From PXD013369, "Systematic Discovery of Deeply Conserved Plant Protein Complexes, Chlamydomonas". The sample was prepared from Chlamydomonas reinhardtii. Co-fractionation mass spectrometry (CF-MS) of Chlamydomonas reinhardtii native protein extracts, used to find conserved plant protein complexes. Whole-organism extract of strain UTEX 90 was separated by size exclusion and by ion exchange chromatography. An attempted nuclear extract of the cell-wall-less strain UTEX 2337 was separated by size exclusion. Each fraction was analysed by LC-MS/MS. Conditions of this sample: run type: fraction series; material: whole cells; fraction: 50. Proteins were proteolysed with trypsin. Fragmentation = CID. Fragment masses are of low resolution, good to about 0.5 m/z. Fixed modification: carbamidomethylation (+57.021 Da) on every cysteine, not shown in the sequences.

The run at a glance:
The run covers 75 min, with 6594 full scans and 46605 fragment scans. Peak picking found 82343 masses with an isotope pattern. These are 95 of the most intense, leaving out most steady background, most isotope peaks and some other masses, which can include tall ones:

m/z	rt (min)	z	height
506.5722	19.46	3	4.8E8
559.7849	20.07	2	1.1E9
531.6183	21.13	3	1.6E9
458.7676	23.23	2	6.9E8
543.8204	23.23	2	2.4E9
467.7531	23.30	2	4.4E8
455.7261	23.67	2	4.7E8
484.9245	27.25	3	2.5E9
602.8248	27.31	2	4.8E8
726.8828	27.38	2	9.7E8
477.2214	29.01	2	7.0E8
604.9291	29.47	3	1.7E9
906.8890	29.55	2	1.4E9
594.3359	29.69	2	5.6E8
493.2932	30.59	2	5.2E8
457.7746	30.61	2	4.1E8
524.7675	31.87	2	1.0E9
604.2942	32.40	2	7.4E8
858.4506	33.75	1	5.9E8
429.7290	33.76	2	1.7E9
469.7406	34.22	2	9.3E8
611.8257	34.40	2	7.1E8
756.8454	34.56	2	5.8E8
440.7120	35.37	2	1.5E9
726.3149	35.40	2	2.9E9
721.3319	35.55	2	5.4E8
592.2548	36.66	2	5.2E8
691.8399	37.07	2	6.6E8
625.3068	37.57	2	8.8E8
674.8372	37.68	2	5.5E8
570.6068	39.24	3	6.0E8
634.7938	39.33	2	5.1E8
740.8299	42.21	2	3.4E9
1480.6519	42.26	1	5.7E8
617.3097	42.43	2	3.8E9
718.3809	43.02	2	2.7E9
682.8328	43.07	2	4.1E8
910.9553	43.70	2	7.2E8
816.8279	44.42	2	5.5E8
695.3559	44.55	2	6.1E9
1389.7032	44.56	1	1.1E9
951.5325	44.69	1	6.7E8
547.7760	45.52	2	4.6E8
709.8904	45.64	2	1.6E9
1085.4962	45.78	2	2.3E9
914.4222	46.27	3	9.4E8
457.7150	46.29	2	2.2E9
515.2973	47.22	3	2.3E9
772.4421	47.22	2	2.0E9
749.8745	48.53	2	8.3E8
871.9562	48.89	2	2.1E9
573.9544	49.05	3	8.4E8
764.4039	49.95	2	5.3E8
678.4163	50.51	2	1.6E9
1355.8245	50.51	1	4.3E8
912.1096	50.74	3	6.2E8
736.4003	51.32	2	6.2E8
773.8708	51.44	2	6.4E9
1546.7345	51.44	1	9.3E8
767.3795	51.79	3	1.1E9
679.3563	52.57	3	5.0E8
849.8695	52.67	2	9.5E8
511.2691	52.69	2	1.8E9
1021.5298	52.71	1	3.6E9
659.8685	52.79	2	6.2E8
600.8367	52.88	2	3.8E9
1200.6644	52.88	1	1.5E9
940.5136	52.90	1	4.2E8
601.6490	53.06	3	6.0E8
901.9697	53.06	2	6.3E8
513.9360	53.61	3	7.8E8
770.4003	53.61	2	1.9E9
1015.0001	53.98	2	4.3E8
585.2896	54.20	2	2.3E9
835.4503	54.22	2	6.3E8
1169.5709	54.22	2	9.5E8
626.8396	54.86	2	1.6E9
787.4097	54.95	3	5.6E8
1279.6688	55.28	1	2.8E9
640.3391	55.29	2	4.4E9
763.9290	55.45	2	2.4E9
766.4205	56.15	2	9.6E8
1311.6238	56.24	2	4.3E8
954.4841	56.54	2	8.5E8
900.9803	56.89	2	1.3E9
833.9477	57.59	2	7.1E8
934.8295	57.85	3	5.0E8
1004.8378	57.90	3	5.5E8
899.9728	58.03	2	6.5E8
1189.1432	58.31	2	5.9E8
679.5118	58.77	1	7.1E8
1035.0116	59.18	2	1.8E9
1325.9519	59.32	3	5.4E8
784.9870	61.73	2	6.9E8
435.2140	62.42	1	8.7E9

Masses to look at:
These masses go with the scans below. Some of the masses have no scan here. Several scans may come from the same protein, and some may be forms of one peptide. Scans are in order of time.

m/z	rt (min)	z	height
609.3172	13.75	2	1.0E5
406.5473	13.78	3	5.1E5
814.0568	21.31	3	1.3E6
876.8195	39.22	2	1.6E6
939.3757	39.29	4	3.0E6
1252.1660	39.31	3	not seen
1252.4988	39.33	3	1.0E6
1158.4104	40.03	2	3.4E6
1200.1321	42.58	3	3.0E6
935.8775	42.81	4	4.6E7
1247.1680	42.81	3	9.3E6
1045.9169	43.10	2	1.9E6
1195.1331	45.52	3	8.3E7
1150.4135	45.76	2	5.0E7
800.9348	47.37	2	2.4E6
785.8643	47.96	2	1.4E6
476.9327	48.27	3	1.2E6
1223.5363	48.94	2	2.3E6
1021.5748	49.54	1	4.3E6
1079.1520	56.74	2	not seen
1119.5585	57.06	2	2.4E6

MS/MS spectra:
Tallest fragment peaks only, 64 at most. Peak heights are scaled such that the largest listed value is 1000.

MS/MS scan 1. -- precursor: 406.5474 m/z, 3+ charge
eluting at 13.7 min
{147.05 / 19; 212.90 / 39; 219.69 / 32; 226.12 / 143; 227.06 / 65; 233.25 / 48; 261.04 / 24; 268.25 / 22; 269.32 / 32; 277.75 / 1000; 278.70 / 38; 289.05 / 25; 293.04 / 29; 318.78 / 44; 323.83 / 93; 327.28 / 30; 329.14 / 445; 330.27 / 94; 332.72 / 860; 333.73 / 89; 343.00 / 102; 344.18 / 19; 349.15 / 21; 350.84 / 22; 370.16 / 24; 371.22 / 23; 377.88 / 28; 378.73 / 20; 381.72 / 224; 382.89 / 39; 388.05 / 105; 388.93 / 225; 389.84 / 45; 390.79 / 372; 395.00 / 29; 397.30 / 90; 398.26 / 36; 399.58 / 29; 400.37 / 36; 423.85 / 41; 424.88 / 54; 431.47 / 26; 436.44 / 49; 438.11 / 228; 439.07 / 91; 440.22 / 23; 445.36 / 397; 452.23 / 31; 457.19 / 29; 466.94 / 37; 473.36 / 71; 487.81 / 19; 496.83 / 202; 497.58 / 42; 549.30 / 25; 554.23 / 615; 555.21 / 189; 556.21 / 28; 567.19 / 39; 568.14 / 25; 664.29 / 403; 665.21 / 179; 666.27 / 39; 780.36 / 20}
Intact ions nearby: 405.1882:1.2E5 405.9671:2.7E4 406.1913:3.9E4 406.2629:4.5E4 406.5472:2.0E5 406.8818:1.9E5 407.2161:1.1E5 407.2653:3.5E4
Top hit: PKPDPEPQPGR, 0.99
Source protein: Dickkopf N-terminal cysteine-rich domain-containing protein (CHLRE_02g099950v5, A0A2K3E296)
Peak assignments: b2 (226.12), b5^2 (268.25), y5^2 (277.75), b6-H2O^2 (323.83), y3 (329.14), b6^2 (332.72), y7^2 (390.79), b4 (438.11), b4 isotope (439.07), b8^2 (445.36), y4 (457.19), y9^2 (496.83), y5 (554.23), y5 isotope (555.21), b6 (664.29), b6 isotope (665.21), y7 (780.36)

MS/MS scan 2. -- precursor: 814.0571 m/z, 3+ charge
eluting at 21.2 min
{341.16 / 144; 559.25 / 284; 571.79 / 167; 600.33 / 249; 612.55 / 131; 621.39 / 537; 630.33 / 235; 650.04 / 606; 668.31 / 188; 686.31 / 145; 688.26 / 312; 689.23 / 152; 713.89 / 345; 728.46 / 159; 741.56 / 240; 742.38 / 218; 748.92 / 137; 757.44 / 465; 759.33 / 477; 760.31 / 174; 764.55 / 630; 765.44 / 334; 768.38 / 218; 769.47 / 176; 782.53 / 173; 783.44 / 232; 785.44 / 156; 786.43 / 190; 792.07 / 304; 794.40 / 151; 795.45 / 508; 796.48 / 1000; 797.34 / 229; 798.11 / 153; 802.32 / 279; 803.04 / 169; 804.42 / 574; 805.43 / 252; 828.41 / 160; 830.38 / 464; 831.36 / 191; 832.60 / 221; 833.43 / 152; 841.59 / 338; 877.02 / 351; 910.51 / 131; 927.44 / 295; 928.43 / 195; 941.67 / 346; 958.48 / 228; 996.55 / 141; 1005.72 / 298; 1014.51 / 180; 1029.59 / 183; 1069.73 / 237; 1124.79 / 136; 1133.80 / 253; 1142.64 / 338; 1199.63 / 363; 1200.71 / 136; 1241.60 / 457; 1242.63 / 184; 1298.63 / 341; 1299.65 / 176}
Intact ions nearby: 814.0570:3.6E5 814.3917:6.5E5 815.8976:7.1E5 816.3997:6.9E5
Top hit: no reliable match

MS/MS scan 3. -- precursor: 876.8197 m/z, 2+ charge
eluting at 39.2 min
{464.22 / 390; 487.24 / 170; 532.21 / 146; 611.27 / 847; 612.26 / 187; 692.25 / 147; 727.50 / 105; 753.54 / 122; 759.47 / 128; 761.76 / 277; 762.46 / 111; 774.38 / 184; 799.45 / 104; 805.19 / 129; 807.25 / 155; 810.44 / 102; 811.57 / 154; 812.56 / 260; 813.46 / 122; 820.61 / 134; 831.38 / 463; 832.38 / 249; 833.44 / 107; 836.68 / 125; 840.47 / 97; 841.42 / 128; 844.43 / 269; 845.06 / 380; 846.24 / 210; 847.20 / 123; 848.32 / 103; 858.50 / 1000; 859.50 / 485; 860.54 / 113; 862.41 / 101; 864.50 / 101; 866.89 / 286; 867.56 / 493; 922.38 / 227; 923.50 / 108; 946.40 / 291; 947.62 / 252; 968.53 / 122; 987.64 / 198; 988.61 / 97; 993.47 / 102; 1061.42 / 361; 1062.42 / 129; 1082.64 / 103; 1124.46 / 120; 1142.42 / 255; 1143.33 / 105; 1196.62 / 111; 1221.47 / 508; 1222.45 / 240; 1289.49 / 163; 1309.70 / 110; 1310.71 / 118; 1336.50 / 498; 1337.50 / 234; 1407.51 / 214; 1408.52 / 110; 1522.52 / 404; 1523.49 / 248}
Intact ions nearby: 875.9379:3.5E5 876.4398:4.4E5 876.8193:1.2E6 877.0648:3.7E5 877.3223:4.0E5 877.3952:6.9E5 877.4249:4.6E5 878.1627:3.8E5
Top hit: MVDADCDDGYFCER, 0.99
Source protein: Dickkopf N-terminal cysteine-rich domain-containing protein (CHLRE_02g099950v5, A0A2K3E296)
Peak assignments: y3 (464.22), b5 (532.21), y4 (611.27), y4 isotope (612.26), b6 (692.25), y12^2 (761.76), y5 (774.38), b7 (807.25), y13^2 (811.57), y6 (831.38), y6 isotope (832.38), prec-H2O^2 (867.56), b8 (922.38), b8 isotope (923.50), y7 (946.40), y8 (1061.42), y8 isotope (1062.42), b10-H2O (1124.46), b10 (1142.42), b10 isotope (1143.33), y9 (1221.47), y9 isotope (1222.45), b11 (1289.49), y10 (1336.50), y10 isotope (1337.50), y11 (1407.51), y11 isotope (1408.52), y12 (1522.52), y12 isotope (1523.49)

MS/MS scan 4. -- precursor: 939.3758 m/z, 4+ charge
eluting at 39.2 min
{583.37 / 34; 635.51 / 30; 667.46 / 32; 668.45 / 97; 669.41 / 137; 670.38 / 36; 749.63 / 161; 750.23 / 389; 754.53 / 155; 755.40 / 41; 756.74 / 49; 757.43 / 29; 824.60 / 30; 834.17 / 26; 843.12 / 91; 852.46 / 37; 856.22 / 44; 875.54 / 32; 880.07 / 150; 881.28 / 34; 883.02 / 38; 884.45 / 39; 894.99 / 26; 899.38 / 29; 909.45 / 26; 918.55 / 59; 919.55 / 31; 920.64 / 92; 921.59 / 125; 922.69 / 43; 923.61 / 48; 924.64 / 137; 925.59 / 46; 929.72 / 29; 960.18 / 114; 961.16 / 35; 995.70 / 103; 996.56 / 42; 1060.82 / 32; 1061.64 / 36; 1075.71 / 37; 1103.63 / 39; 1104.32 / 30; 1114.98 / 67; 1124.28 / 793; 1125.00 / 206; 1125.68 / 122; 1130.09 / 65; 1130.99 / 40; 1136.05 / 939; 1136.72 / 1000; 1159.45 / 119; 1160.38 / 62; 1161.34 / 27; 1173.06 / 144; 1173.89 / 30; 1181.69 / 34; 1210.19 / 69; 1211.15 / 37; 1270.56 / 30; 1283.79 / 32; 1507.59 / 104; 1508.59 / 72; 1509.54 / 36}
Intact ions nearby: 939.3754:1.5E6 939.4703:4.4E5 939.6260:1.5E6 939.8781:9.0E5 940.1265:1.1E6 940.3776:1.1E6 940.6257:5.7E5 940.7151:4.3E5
Top hit: GYQPGAHTCSEM(ox)GDPCAAYGDCGVGEFCDDVAKR with an M+1 precursor, 0.85; another sequence or form, 0.15
Source protein: Dickkopf N-terminal cysteine-rich domain-containing protein (CHLRE_02g099950v5, A0A2K3E296)
Peak assignments: b12^2 (668.45), y20^3 (749.63), b14^2 (754.53), y15^2 (843.12), b17^2 (918.55), y16^2 (924.64), y17^2 (960.18), y18^2 (995.70), y19^2 (1075.71), y20^2 (1124.28), y31^3 (1136.05), y21^2 (1181.69), y22^2 (1210.19), y23^2 (1283.79), b14 (1507.59), b14 isotope (1508.59)

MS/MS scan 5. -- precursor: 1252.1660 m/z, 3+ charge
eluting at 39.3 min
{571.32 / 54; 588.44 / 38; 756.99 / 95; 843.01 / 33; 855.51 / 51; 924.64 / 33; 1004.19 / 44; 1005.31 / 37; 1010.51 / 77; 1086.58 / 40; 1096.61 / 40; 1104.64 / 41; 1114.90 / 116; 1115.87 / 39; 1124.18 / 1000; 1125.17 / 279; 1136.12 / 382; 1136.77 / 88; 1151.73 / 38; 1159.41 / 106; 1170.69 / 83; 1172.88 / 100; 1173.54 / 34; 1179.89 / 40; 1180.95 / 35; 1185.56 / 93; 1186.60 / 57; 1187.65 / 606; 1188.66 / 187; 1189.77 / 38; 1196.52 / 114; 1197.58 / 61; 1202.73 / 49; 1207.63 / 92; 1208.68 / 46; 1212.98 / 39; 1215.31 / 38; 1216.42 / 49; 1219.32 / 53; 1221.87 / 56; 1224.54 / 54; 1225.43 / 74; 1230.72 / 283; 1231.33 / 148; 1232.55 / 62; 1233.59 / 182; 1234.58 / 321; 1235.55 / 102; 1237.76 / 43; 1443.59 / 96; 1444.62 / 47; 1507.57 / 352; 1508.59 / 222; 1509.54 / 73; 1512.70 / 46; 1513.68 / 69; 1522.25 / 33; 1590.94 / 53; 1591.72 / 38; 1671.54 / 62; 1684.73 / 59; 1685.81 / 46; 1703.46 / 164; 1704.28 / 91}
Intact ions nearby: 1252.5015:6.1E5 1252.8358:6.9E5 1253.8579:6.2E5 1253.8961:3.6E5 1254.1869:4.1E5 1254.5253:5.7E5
Top hit: GYQPGAHTCSEM(ox)GDPCAAYGDCGVGEFCDDVAKR with an M+1 precursor, 0.90
Source protein: Dickkopf N-terminal cysteine-rich domain-containing protein (CHLRE_02g099950v5, A0A2K3E296)
Peak assignments: y5-NH3 (571.32), y5 (588.44), y13^2 (756.99), y15^2 (843.01), y16^2 (924.64), y8 (1010.51), y20-H2O^2 (1114.90), y20^2 (1124.18), y31^3 (1136.12), y10 (1196.52), y10 isotope (1197.58), b14 (1507.57), b14 isotope (1508.59), y13 (1512.70), y27^2 (1522.25), y28^2 (1590.94), y15 (1684.73), y15 isotope (1685.81), y31^2 (1703.46)

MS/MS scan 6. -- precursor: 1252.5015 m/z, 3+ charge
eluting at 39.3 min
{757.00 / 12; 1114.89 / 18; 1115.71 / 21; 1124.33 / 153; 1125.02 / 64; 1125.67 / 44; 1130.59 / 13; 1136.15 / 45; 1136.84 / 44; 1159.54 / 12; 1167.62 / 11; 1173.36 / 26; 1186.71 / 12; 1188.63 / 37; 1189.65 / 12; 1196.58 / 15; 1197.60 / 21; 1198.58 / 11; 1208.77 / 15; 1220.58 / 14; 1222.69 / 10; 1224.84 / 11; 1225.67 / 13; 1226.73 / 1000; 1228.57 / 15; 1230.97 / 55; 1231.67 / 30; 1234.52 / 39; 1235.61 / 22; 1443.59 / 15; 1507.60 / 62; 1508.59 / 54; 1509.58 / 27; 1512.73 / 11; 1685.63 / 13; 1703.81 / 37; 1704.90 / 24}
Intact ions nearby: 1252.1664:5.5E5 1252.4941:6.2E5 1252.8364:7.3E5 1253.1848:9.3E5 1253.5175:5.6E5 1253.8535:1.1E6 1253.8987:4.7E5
Top hit: GYQPGAHTCSEM(ox)GDPCAAYGDCGVGEFCDDVAKR with an M+2 precursor, 0.55; another sequence or form, 0.45
Source protein: Dickkopf N-terminal cysteine-rich domain-containing protein (CHLRE_02g099950v5, A0A2K3E296), if the peptide is right
Peak assignments: y20^2 (1124.33), y31^3 (1136.15), b11 (1188.63), b11 isotope (1189.65), b14 (1507.60), b14 isotope (1508.59)

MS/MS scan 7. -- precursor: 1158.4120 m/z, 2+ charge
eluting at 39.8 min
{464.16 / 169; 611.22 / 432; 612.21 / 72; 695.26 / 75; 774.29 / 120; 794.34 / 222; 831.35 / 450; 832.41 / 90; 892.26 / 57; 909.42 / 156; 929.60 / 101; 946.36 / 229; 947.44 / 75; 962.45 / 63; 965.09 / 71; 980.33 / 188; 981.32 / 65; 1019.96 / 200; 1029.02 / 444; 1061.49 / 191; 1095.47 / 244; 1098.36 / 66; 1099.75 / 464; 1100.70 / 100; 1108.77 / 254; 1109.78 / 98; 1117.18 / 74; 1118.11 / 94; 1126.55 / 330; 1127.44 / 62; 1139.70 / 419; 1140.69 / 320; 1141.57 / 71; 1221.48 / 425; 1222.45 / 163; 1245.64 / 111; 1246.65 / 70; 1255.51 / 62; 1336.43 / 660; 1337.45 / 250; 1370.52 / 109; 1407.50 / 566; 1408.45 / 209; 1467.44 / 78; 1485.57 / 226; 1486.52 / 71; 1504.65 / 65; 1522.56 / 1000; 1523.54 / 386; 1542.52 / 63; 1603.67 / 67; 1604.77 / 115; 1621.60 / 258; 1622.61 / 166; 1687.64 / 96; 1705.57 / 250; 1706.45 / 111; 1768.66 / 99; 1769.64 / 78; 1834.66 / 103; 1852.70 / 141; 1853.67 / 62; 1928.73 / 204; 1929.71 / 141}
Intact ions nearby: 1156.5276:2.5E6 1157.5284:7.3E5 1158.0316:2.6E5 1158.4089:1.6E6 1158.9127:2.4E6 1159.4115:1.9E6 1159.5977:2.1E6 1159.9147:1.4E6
Against scan 3, this peptide measures about 563.18 Da heavier. The peaks in common include that scan's y5, y6, y7, y8, y9, y10, y11 and y12. Moved by the same mass: that scan's b5 to 1095.47 (b9 here), b6 to 1255.51 (b10 here), b7 to 1370.52 (b11 here), b8 to 1485.57 (b12 here), b10 to 1705.57 (b14 here).
Top hit: CVQCM(ox)VDADCDDGYFCER, 0.98
Source protein: Dickkopf N-terminal cysteine-rich domain-containing protein (CHLRE_02g099950v5, A0A2K3E296)
Peak assignments: y3 (464.16), y4 (611.22), y4 isotope (612.21), b5 (695.26), y5 (774.29), b6 (794.34), y6 (831.35), y6 isotope (832.41), b7-NH3 (892.26), b7 (909.42), y7 (946.36), y7 isotope (947.44), b8-H2O (962.45), y15^2 (965.09), b8 (980.33), b8 isotope (981.32), y16-H2O^2 (1019.96), y16^2 (1029.02), y8 (1061.49), b9 (1095.47), y9 (1221.48), y9 isotope (1222.45), b10 (1255.51), y10 (1336.43), y10 isotope (1337.45), b11 (1370.52), y11 (1407.50), y11 isotope (1408.45), b12-H2O (1467.44), b12 (1485.57), b12 isotope (1486.52), y12-H2O (1504.65), y12 (1522.56), y12 isotope (1523.54), b13 (1542.52), y13-H2O (1603.67), y13 (1621.60), y13 isotope (1622.61), b14-H2O (1687.64), b14 (1705.57), b14 isotope (1706.45), y14 (1768.66), y14 isotope (1769.64), b15-H2O (1834.66), b15 (1852.70), b15 isotope (1853.67), y15 (1928.73), y15 isotope (1929.71)

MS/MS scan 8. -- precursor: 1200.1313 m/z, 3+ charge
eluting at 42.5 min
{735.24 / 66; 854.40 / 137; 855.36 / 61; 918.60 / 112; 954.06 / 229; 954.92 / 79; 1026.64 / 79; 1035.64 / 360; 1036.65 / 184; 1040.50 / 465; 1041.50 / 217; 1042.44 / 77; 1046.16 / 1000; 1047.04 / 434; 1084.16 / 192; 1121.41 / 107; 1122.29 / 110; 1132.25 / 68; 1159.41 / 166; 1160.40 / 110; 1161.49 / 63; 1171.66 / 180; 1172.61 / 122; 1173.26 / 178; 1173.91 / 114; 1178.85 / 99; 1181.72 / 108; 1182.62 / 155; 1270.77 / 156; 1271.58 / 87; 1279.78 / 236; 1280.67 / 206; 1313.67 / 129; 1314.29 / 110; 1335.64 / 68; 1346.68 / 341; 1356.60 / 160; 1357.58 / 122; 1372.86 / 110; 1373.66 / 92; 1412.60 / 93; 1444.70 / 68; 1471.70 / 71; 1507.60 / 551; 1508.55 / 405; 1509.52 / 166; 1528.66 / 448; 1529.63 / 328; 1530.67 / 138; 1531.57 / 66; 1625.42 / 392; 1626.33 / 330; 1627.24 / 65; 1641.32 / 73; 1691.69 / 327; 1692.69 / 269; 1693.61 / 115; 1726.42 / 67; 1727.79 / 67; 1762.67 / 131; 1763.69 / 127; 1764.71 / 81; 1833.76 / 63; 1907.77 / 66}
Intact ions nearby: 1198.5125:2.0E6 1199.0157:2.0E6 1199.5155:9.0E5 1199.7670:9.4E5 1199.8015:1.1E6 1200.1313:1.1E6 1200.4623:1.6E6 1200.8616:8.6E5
Top hit: GYQPGAHTCSEM(ox)GDPCAAYGDCGVGEFCDDVAK with an M+1 precursor, 0.85; another sequence or form, 0.15
Source protein: Dickkopf N-terminal cysteine-rich domain-containing protein (CHLRE_02g099950v5, A0A2K3E296)
Peak assignments: y7 (854.40), y7 isotope (855.36), b17^2 (918.60), b18^2 (954.06), b19^2 (1035.64), y9 (1040.50), y19^2 (1046.16), y30^3 (1084.16), b21^2 (1121.41), y21^2 (1132.25), b24^2 (1279.78), y24^2 (1313.67), b12 (1335.64), y12 (1356.60), y12 isotope (1357.58), b26^2 (1372.86), y13 (1471.70), b14 (1507.60), b14 isotope (1508.55), y14 (1528.66), y14 isotope (1529.63), y30^2 (1625.42), b30^2 (1641.32), y15 (1691.69), y15 isotope (1692.69), b32^2 (1726.42), y16 (1762.67), y16 isotope (1763.69), y17 (1833.76)

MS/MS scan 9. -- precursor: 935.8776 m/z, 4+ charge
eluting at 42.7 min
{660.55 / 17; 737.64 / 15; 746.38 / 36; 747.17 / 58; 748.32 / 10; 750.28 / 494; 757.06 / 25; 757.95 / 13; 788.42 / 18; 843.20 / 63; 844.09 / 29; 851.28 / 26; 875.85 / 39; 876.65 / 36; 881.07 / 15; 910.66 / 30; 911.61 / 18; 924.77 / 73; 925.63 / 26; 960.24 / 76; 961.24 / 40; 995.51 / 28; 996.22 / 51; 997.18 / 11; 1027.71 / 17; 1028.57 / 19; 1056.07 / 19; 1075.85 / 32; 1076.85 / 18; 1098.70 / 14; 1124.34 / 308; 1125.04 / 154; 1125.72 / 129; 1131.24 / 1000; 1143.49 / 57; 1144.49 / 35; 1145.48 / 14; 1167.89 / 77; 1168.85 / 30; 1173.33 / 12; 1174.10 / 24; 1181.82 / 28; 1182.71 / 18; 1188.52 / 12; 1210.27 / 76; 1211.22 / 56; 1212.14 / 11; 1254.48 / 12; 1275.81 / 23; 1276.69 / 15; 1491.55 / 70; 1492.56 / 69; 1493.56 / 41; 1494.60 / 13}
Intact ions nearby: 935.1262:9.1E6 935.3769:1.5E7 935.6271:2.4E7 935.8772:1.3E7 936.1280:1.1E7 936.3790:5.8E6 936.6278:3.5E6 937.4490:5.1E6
Top hit: GYQPGAHTCSEMGDPCAAYGDCGVGEFCDDVAKR with an M+3 precursor, 0.90
Source protein: Dickkopf N-terminal cysteine-rich domain-containing protein (CHLRE_02g099950v5, A0A2K3E296)
Peak assignments: b14^2 (746.38), y13^2 (757.06), y17^2 (960.24), y18^2 (995.51), y20^2 (1124.34), y21^2 (1181.82), y22^2 (1210.27), y23^2 (1275.81), b14 (1491.55), b14 isotope (1492.56)

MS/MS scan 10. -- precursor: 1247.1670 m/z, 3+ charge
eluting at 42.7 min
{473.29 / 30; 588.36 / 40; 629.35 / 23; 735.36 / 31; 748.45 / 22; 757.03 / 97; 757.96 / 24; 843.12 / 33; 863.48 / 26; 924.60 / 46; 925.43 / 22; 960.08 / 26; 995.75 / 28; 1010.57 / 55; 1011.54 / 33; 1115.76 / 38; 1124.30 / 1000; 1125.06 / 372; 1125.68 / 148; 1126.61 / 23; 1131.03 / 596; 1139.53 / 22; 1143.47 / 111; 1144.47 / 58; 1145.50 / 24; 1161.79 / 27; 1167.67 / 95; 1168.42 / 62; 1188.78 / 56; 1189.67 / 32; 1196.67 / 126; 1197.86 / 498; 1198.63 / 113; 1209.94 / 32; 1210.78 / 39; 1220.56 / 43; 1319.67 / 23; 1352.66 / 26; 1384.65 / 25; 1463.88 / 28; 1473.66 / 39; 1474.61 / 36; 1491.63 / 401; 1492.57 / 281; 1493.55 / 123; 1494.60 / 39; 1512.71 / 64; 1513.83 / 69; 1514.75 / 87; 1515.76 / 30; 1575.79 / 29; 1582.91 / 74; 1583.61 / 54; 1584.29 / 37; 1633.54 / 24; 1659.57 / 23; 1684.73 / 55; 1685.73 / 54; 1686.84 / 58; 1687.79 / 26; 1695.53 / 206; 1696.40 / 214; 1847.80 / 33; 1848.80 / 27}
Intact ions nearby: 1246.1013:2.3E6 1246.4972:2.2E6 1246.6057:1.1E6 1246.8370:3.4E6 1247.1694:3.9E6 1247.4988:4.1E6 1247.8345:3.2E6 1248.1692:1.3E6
Top hit: GYQPGAHTCSEMGDPCAAYGDCGVGEFCDDVAKR with an M+2 precursor, 0.98
Source protein: Dickkopf N-terminal cysteine-rich domain-containing protein (CHLRE_02g099950v5, A0A2K3E296)
Peak assignments: y4 (473.29), y5 (588.36), y13^2 (757.03), y15^2 (843.12), y7 (863.48), y16^2 (924.60), y17^2 (960.08), y18^2 (995.75), y8 (1010.57), y8 isotope (1011.54), y20^2 (1124.30), y9 (1139.53), y10 (1196.67), b12 (1319.67), y12 (1352.66), y26^2 (1463.88), b14-H2O (1473.66), b14 (1491.63), b14 isotope (1492.57), y13 (1512.71), y13 isotope (1513.83), b29^2 (1575.79), y28^2 (1582.91), y15 (1684.73), y15 isotope (1685.73), y31^2 (1695.53), y16 (1847.80), y16 isotope (1848.80)

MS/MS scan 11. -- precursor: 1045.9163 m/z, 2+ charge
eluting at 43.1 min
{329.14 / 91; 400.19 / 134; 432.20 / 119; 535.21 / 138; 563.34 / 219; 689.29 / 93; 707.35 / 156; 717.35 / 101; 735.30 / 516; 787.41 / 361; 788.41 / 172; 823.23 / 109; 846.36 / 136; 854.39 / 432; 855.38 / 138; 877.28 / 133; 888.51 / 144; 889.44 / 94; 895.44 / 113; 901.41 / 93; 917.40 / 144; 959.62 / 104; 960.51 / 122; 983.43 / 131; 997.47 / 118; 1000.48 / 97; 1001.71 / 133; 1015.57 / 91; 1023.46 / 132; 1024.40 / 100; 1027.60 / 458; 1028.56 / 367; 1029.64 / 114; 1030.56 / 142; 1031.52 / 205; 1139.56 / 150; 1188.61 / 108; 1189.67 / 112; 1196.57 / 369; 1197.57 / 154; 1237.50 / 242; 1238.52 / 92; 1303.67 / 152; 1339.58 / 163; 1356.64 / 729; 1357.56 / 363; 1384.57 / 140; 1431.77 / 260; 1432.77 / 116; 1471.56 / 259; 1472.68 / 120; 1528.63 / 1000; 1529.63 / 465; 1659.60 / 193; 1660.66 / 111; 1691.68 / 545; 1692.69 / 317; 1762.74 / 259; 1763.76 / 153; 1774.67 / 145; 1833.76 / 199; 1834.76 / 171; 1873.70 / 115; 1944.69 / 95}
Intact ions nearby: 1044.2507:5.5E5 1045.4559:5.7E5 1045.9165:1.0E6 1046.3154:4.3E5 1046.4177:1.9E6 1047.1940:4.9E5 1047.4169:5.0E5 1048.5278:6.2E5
Top hit: PCAAYGDCGVGEFCDDVAK, 0.99
Source protein: Dickkopf N-terminal cysteine-rich domain-containing protein (CHLRE_02g099950v5, A0A2K3E296)
Peak assignments: b3 (329.14), b4 (400.19), y4 (432.20), a5 (535.21), b5 (563.34), y6-H2O (689.29), y6 (707.35), b7-H2O (717.35), b7 (735.30), y15^2 (846.36), y7 (854.39), y7 isotope (855.38), b8-H2O (877.28), b8 (895.44), y17^2 (917.40), y8 (983.43), y18^2 (997.47), y9-NH3 or a10 (1023.46), y10 (1139.56), y11 (1196.57), y11 isotope (1197.57), b12 (1237.50), b12 isotope (1238.52), y12-NH3 (1339.58), y12 (1356.64), y12 isotope (1357.56), b13 (1384.57), y13 (1471.56), y13 isotope (1472.68), y14 (1528.63), y14 isotope (1529.63), b15 (1659.60), b15 isotope (1660.66), y15 (1691.68), y15 isotope (1692.69), y16 (1762.74), y16 isotope (1763.76), b16 (1774.67), y17 (1833.76), y17 isotope (1834.76), b17 (1873.70), b18 (1944.69)

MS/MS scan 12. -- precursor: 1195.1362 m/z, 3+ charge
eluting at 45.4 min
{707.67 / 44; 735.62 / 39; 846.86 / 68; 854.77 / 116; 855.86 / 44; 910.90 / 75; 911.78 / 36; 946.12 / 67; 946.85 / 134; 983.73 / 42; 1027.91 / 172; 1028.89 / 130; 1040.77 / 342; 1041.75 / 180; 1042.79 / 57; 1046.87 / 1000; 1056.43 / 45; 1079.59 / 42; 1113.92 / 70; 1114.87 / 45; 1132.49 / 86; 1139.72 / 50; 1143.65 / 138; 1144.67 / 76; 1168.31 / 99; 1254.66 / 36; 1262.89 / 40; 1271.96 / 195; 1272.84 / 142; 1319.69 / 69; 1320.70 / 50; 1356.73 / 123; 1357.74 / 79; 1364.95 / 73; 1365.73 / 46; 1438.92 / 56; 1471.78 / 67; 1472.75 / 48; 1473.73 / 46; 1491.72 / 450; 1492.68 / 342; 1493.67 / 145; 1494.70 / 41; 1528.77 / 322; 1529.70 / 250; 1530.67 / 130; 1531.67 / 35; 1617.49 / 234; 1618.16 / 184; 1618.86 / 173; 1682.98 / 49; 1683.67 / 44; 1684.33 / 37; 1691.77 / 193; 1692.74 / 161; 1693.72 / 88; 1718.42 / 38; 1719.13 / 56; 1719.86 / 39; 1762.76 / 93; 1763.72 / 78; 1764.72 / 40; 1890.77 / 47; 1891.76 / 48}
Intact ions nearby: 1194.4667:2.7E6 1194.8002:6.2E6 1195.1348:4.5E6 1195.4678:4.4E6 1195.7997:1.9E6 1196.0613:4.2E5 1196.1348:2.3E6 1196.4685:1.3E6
Top hit: GYQ(deam)PGAHTCSEMGDPCAAYGDCGVGEFCDDVAK with an M+1 precursor, 0.70; GYQPGAHTCSEMGDPCAAYGDCGVGEFCDDVAK with an M+2 precursor, 0.20
The 1 Da shift has two readings: isotope or deamidation.
Source protein: Dickkopf N-terminal cysteine-rich domain-containing protein (CHLRE_02g099950v5, A0A2K3E296)
Peak assignments for the leading candidate: b17^2 (910.90), b18^2 (946.85), b19^2 (1027.91), y9 (1040.77), y9 isotope (1041.75), y10 (1139.72), b24^2 (1271.96), y12 (1356.73), y12 isotope (1357.74), b27^2 (1438.92), y13 (1471.78), y13 isotope (1472.75), y14 (1528.77), y14 isotope (1529.70), y30^2 (1617.49), y15 (1691.77), y15 isotope (1692.74), y16 (1762.76), y16 isotope (1763.72)

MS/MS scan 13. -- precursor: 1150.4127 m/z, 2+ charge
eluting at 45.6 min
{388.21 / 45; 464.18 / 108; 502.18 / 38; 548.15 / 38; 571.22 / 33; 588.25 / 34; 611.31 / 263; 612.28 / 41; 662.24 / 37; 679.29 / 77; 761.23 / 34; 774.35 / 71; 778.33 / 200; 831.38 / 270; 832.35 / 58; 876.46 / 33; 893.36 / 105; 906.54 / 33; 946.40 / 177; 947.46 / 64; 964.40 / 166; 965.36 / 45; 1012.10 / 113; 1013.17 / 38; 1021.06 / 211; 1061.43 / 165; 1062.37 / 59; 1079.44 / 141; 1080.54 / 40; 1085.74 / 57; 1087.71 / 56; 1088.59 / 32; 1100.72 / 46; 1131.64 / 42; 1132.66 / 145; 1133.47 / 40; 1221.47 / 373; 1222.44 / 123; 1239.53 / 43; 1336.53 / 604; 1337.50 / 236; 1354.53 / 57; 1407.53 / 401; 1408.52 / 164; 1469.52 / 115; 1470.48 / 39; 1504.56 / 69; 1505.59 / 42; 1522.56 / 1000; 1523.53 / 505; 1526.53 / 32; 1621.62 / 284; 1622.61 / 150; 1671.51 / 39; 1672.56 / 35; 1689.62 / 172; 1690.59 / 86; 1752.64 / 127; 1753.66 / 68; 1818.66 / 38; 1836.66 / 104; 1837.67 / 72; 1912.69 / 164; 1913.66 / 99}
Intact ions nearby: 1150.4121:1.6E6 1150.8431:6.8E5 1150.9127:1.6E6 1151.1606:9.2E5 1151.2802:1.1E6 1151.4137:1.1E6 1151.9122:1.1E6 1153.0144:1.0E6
Relative to scan 7, this peptide measures about 16.00 Da lighter. The peaks in common include scan 7's y5, y6, y8, y9, y10, y11, y12 and y13. Moved by the same mass: that scan's b5 to 679.29, b6 to 778.33, b7 to 893.36, b8 to 964.40, b9 to 1079.44.
Top hit: CVQCMVDADCDDGYFCER, 0.99
Source protein: Dickkopf N-terminal cysteine-rich domain-containing protein (CHLRE_02g099950v5, A0A2K3E296)
Peak assignments: b3 (388.21), y3 (464.18), b4 (548.15), y4 (611.31), y4 isotope (612.28), b5-NH3 (662.24), b5 (679.29), b6-NH3 (761.23), y5 (774.35), b6 (778.33), y6 (831.38), y6 isotope (832.35), b7-NH3 (876.46), b7 (893.36), y7 or b8-H2O (946.40), b8 (964.40), b8 isotope (965.36), y16-H2O^2 (1012.10), y16^2 (1021.06), y8 (1061.43), b9 (1079.44), b9 isotope (1080.54), y9 (1221.47), b10 (1239.53), y10 (1336.53), b11 (1354.53), y11 (1407.53), y11 isotope (1408.52), b12 (1469.52), b12 isotope (1470.48), y12-H2O (1504.56), y12 (1522.56), y12 isotope (1523.53), b13 (1526.53), y13 (1621.62), y13 isotope (1622.61), b14-H2O (1671.51), b14 (1689.62), b14 isotope (1690.59), y14 (1752.64), y14 isotope (1753.66), b15-H2O (1818.66), b15 (1836.66), b15 isotope (1837.67), y15 (1912.69), y15 isotope (1913.66)

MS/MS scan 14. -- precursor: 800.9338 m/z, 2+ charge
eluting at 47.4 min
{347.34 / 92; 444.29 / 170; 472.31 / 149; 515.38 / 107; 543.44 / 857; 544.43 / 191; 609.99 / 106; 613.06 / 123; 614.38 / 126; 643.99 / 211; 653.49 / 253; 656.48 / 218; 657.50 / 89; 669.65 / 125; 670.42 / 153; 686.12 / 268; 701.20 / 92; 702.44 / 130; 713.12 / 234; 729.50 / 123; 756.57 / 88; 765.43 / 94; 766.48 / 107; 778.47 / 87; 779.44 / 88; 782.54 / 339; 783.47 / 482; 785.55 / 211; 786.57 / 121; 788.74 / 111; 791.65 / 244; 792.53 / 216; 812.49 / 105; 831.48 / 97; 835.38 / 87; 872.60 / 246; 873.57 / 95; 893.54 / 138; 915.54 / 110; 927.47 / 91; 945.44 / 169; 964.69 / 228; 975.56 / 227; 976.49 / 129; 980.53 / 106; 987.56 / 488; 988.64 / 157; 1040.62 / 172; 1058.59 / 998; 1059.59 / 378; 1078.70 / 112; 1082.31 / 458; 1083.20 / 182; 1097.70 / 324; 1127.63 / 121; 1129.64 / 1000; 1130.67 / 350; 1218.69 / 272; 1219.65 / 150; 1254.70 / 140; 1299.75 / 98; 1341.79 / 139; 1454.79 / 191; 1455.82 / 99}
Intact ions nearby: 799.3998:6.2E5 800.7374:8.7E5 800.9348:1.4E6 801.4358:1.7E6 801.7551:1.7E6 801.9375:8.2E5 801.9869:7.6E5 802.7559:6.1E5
Top hit: MVAGIAADSELPVTVK, 0.99
Source protein: tRNA-dihydrouridine(47) synthase [NAD(P)(+)] (CHLRE_10g423400v5, A0A2K3D9C3)
Peak assignments: y3 (347.34), a5 (444.29), b5 (472.31), a6 (515.38), y5 (543.44), y5 isotope (544.43), b7 (614.38), y6 (656.48), y6 isotope (657.50), y14^2 (686.12), b8 (729.50), y7 (785.55), y7 isotope (786.57), y8 (872.60), y8 isotope (873.57), b10-H2O (927.47), b10 (945.44), y9 (987.56), y9 isotope (988.64), y10-H2O or b11-H2O (1040.62), y10 (1058.59), y10 isotope (1059.59), a12 (1127.63), y11 (1129.64), y11 isotope (1130.67), b13 (1254.70), y13 (1299.75), b15 (1454.79), b15 isotope (1455.82)

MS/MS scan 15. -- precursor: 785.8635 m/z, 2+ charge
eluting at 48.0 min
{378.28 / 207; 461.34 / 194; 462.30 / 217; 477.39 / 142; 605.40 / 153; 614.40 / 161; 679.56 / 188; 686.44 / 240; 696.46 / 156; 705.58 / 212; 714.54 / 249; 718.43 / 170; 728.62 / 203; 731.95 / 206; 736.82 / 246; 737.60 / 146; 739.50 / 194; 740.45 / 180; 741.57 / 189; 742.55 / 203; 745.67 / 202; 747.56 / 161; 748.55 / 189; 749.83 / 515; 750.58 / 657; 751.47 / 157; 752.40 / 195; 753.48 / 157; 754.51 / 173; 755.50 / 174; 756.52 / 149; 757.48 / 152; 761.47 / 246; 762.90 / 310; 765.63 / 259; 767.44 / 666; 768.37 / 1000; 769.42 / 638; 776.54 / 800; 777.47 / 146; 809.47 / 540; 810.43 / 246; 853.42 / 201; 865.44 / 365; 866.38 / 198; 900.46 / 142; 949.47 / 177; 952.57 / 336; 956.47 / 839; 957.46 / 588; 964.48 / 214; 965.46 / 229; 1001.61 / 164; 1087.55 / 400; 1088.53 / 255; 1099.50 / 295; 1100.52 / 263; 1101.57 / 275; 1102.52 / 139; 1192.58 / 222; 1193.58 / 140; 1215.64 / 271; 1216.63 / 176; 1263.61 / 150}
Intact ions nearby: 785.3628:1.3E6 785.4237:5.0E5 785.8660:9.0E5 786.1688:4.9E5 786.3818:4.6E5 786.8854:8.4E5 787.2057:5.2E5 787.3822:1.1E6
Top hit: APGEQMFGFQVACK with an M+1 precursor, 0.99
Source protein: tRNA-dihydrouridine(47) synthase [NAD(P)(+)] (CHLRE_10g423400v5, A0A2K3D9C3)
Peak assignments: y3 (378.28), y4 (477.39), y5 (605.40), b6 (614.40), y13^2 (749.83), y6 (752.40), b7 (761.47), prec-H2O^2 (776.54), y7 (809.47), y7 isotope (810.43), y8 (956.47), y8 isotope (957.46), b9 (965.46), y9 (1087.55), y9 isotope (1088.53), b11 (1192.58), b11 isotope (1193.58), y10 (1215.64), y10 isotope (1216.63), b12 (1263.61)

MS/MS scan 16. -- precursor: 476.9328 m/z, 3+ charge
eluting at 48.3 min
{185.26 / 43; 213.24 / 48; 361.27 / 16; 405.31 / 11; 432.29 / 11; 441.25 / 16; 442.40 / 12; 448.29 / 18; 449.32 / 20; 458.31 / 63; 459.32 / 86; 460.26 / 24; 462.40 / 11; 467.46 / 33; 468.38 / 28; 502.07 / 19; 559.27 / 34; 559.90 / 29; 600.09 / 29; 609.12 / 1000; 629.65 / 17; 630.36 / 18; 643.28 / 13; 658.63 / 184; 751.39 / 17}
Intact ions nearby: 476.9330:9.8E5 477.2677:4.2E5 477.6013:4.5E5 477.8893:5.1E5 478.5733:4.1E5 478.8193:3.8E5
Top hit: IVVDTVVDYLHR, 0.90
Source protein: tRNA-dihydrouridine(47) synthase [NAD(P)(+)] (CHLRE_10g423400v5, A0A2K3D9C3)
Peak assignments: a2 (185.26), y10^2 (609.12), y11^2 (658.63)

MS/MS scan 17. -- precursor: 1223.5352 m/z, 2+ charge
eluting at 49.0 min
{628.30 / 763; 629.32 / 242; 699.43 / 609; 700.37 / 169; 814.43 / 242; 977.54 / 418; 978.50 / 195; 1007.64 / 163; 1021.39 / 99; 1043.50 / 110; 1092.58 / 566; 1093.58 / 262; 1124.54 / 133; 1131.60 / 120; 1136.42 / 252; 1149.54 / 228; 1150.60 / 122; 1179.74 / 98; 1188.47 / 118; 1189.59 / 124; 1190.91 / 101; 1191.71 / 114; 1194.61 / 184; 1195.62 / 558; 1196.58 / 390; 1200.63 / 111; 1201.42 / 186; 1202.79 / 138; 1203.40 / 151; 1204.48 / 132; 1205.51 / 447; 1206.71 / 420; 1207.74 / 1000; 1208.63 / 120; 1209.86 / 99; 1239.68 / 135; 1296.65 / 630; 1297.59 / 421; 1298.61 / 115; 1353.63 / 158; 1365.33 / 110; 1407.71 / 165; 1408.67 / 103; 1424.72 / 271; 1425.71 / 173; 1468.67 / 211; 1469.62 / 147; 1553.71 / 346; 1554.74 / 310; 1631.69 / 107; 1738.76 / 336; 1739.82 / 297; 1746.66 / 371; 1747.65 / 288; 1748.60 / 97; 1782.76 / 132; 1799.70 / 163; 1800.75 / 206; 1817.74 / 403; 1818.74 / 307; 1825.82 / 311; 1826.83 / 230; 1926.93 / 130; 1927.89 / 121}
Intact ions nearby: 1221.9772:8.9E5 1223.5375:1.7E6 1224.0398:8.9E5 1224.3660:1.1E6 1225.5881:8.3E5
Top hit: SSGEASTSGQEQGFDYDAPAWVR with an M+1 precursor, 0.99
Source protein: tRNA-dihydrouridine(47) synthase [NAD(P)(+)] (CHLRE_10g423400v5, A0A2K3D9C3)
Peak assignments: y5 (628.30), y5 isotope (629.32), y6 (699.43), y6 isotope (700.37), y7 (814.43), y8 (977.54), y8 isotope (978.50), y18^2 (1007.64), b11 (1021.39), y9 (1092.58), y9 isotope (1093.58), b12 (1149.54), b12 isotope (1150.60), y22^2 (1179.74), b13-H2O (1188.47), y10 (1239.68), y11 (1296.65), y11 isotope (1297.59), b14 (1353.63), y12 (1424.72), y12 isotope (1425.71), b15 (1468.67), b15 isotope (1469.62), y13 (1553.71), y13 isotope (1554.74), b16 (1631.69), y15 (1738.76), y15 isotope (1739.82), b17 (1746.66), b17 isotope (1747.65), b18-H2O (1799.70), b18-NH3 (1800.75), b18 (1817.74), b18 isotope (1818.74), y16 (1825.82), y16 isotope (1826.83), y17 (1926.93), y17 isotope (1927.89)

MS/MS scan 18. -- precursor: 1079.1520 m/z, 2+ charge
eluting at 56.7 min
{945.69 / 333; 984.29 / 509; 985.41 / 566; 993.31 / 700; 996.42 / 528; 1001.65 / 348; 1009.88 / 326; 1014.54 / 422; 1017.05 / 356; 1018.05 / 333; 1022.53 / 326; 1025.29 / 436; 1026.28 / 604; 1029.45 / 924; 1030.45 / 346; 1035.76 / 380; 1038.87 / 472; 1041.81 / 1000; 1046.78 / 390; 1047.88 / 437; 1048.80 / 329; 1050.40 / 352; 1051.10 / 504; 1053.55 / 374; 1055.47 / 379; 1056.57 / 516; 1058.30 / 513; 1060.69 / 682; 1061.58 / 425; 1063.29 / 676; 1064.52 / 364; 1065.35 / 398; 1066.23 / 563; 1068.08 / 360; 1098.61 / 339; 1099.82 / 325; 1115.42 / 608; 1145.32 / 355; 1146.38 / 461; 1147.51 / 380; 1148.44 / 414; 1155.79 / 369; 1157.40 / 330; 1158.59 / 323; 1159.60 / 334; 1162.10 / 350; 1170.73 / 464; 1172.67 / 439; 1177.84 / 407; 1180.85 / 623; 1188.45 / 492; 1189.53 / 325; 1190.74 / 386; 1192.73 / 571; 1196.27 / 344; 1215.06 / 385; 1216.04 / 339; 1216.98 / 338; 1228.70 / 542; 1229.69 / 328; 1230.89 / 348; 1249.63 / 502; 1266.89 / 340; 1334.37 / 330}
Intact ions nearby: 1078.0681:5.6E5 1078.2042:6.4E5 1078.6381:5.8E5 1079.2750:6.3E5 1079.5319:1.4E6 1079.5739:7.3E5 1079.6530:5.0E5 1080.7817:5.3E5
Top hit: unknown

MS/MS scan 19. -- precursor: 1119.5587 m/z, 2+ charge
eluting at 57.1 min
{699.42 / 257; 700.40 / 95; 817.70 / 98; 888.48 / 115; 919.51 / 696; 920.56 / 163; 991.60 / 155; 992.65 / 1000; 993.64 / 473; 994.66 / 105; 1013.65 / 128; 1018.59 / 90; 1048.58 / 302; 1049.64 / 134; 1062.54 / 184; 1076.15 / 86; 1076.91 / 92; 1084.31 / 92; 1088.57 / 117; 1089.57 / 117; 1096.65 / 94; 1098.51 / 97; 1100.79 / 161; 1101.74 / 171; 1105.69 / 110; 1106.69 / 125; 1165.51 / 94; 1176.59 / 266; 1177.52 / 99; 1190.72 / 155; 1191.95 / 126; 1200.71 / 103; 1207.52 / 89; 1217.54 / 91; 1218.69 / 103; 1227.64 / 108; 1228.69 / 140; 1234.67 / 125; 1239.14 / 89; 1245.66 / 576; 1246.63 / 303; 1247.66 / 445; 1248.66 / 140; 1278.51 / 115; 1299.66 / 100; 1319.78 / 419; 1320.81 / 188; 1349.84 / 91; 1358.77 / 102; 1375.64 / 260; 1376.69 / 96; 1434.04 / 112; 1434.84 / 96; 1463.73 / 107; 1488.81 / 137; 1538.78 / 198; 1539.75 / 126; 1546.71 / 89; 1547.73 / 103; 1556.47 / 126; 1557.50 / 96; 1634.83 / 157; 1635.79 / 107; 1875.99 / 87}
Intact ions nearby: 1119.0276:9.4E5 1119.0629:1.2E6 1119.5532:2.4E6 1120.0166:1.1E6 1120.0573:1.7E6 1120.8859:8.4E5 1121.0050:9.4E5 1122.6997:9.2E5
Top hit: IVFGDFALQAQEPCWITSR, 0.90
Source protein: Large ribosomal subunit protein uL16c (rpl16, P05726)
Peak assignments: y7 (919.51), y7 isotope (920.56), b9 (991.60), y17^2 (1013.65), y8 (1048.58), y8 isotope (1049.64), b10 (1062.54), y9 (1176.59), y9 isotope (1177.52), b11 (1190.72), y10 (1247.66), y10 isotope (1248.66), b12 (1319.78), b12 isotope (1320.81), y11 (1375.64), y11 isotope (1376.69), y12 (1488.81), b16 (1875.99)

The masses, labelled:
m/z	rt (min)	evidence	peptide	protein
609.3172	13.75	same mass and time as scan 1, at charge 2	PKPDPEPQPGR	Dickkopf N-terminal cysteine-rich domain-containing protein (A0A2K3E296)
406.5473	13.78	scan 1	PKPDPEPQPGR	Dickkopf N-terminal cysteine-rich domain-containing protein (A0A2K3E296)
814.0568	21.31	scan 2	no label	-
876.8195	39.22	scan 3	MVDADCDDGYFCER	Dickkopf N-terminal cysteine-rich domain-containing protein (A0A2K3E296)
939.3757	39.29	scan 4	GYQPGAHTCSEM(ox)GDPCAAYGDCGVGEFCDDVAKR with an M+1 precursor	Dickkopf N-terminal cysteine-rich domain-containing protein (A0A2K3E296)
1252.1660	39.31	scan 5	GYQPGAHTCSEM(ox)GDPCAAYGDCGVGEFCDDVAKR with an M+1 precursor	Dickkopf N-terminal cysteine-rich domain-containing protein (A0A2K3E296)
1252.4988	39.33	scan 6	GYQPGAHTCSEM(ox)GDPCAAYGDCGVGEFCDDVAKR with an M+2 precursor (uncertain)	Dickkopf N-terminal cysteine-rich domain-containing protein (A0A2K3E296), if the peptide is right
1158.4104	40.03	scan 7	CVQCM(ox)VDADCDDGYFCER	Dickkopf N-terminal cysteine-rich domain-containing protein (A0A2K3E296)
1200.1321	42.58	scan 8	GYQPGAHTCSEM(ox)GDPCAAYGDCGVGEFCDDVAK with an M+1 precursor	Dickkopf N-terminal cysteine-rich domain-containing protein (A0A2K3E296)
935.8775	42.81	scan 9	GYQPGAHTCSEMGDPCAAYGDCGVGEFCDDVAKR with an M+3 precursor	Dickkopf N-terminal cysteine-rich domain-containing protein (A0A2K3E296)
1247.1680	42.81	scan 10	GYQPGAHTCSEMGDPCAAYGDCGVGEFCDDVAKR with an M+2 precursor	Dickkopf N-terminal cysteine-rich domain-containing protein (A0A2K3E296)
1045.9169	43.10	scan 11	PCAAYGDCGVGEFCDDVAK	Dickkopf N-terminal cysteine-rich domain-containing protein (A0A2K3E296)
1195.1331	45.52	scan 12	GYQ(deam)PGAHTCSEMGDPCAAYGDCGVGEFCDDVAK with an M+1 precursor (uncertain)	Dickkopf N-terminal cysteine-rich domain-containing protein (A0A2K3E296)
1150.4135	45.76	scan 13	CVQCMVDADCDDGYFCER	Dickkopf N-terminal cysteine-rich domain-containing protein (A0A2K3E296)
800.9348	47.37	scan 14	MVAGIAADSELPVTVK	tRNA-dihydrouridine(47) synthase [NAD(P)(+)] (A0A2K3D9C3)
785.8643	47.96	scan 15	APGEQMFGFQVACK with an M+1 precursor	tRNA-dihydrouridine(47) synthase [NAD(P)(+)] (A0A2K3D9C3)
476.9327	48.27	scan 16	IVVDTVVDYLHR	tRNA-dihydrouridine(47) synthase [NAD(P)(+)] (A0A2K3D9C3)
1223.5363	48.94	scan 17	SSGEASTSGQEQGFDYDAPAWVR with an M+1 precursor	tRNA-dihydrouridine(47) synthase [NAD(P)(+)] (A0A2K3D9C3)
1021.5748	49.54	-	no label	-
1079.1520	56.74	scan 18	no label	-
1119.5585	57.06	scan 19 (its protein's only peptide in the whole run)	IVFGDFALQAQEPCWITSR	rpl16 (rests on one peptide)

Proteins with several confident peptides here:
- Scans 1, 3, 4, 5, 7, 8, 9, 10, 11, 12 and 13: 6 peptides of Dickkopf N-terminal cysteine-rich domain-containing protein (CHLRE_02g099950v5, A0A2K3E296). These scans cover residues 268-330 of its 359 residues. Scan 6 may belong here too.
- Scans 14, 15, 16 and 17: 4 peptides of tRNA-dihydrouridine(47) synthase [NAD(P)(+)] (CHLRE_10g423400v5, A0A2K3D9C3). These scans cover residues 63-85, 150-163, 213-228 and 238-249 of its 514 residues.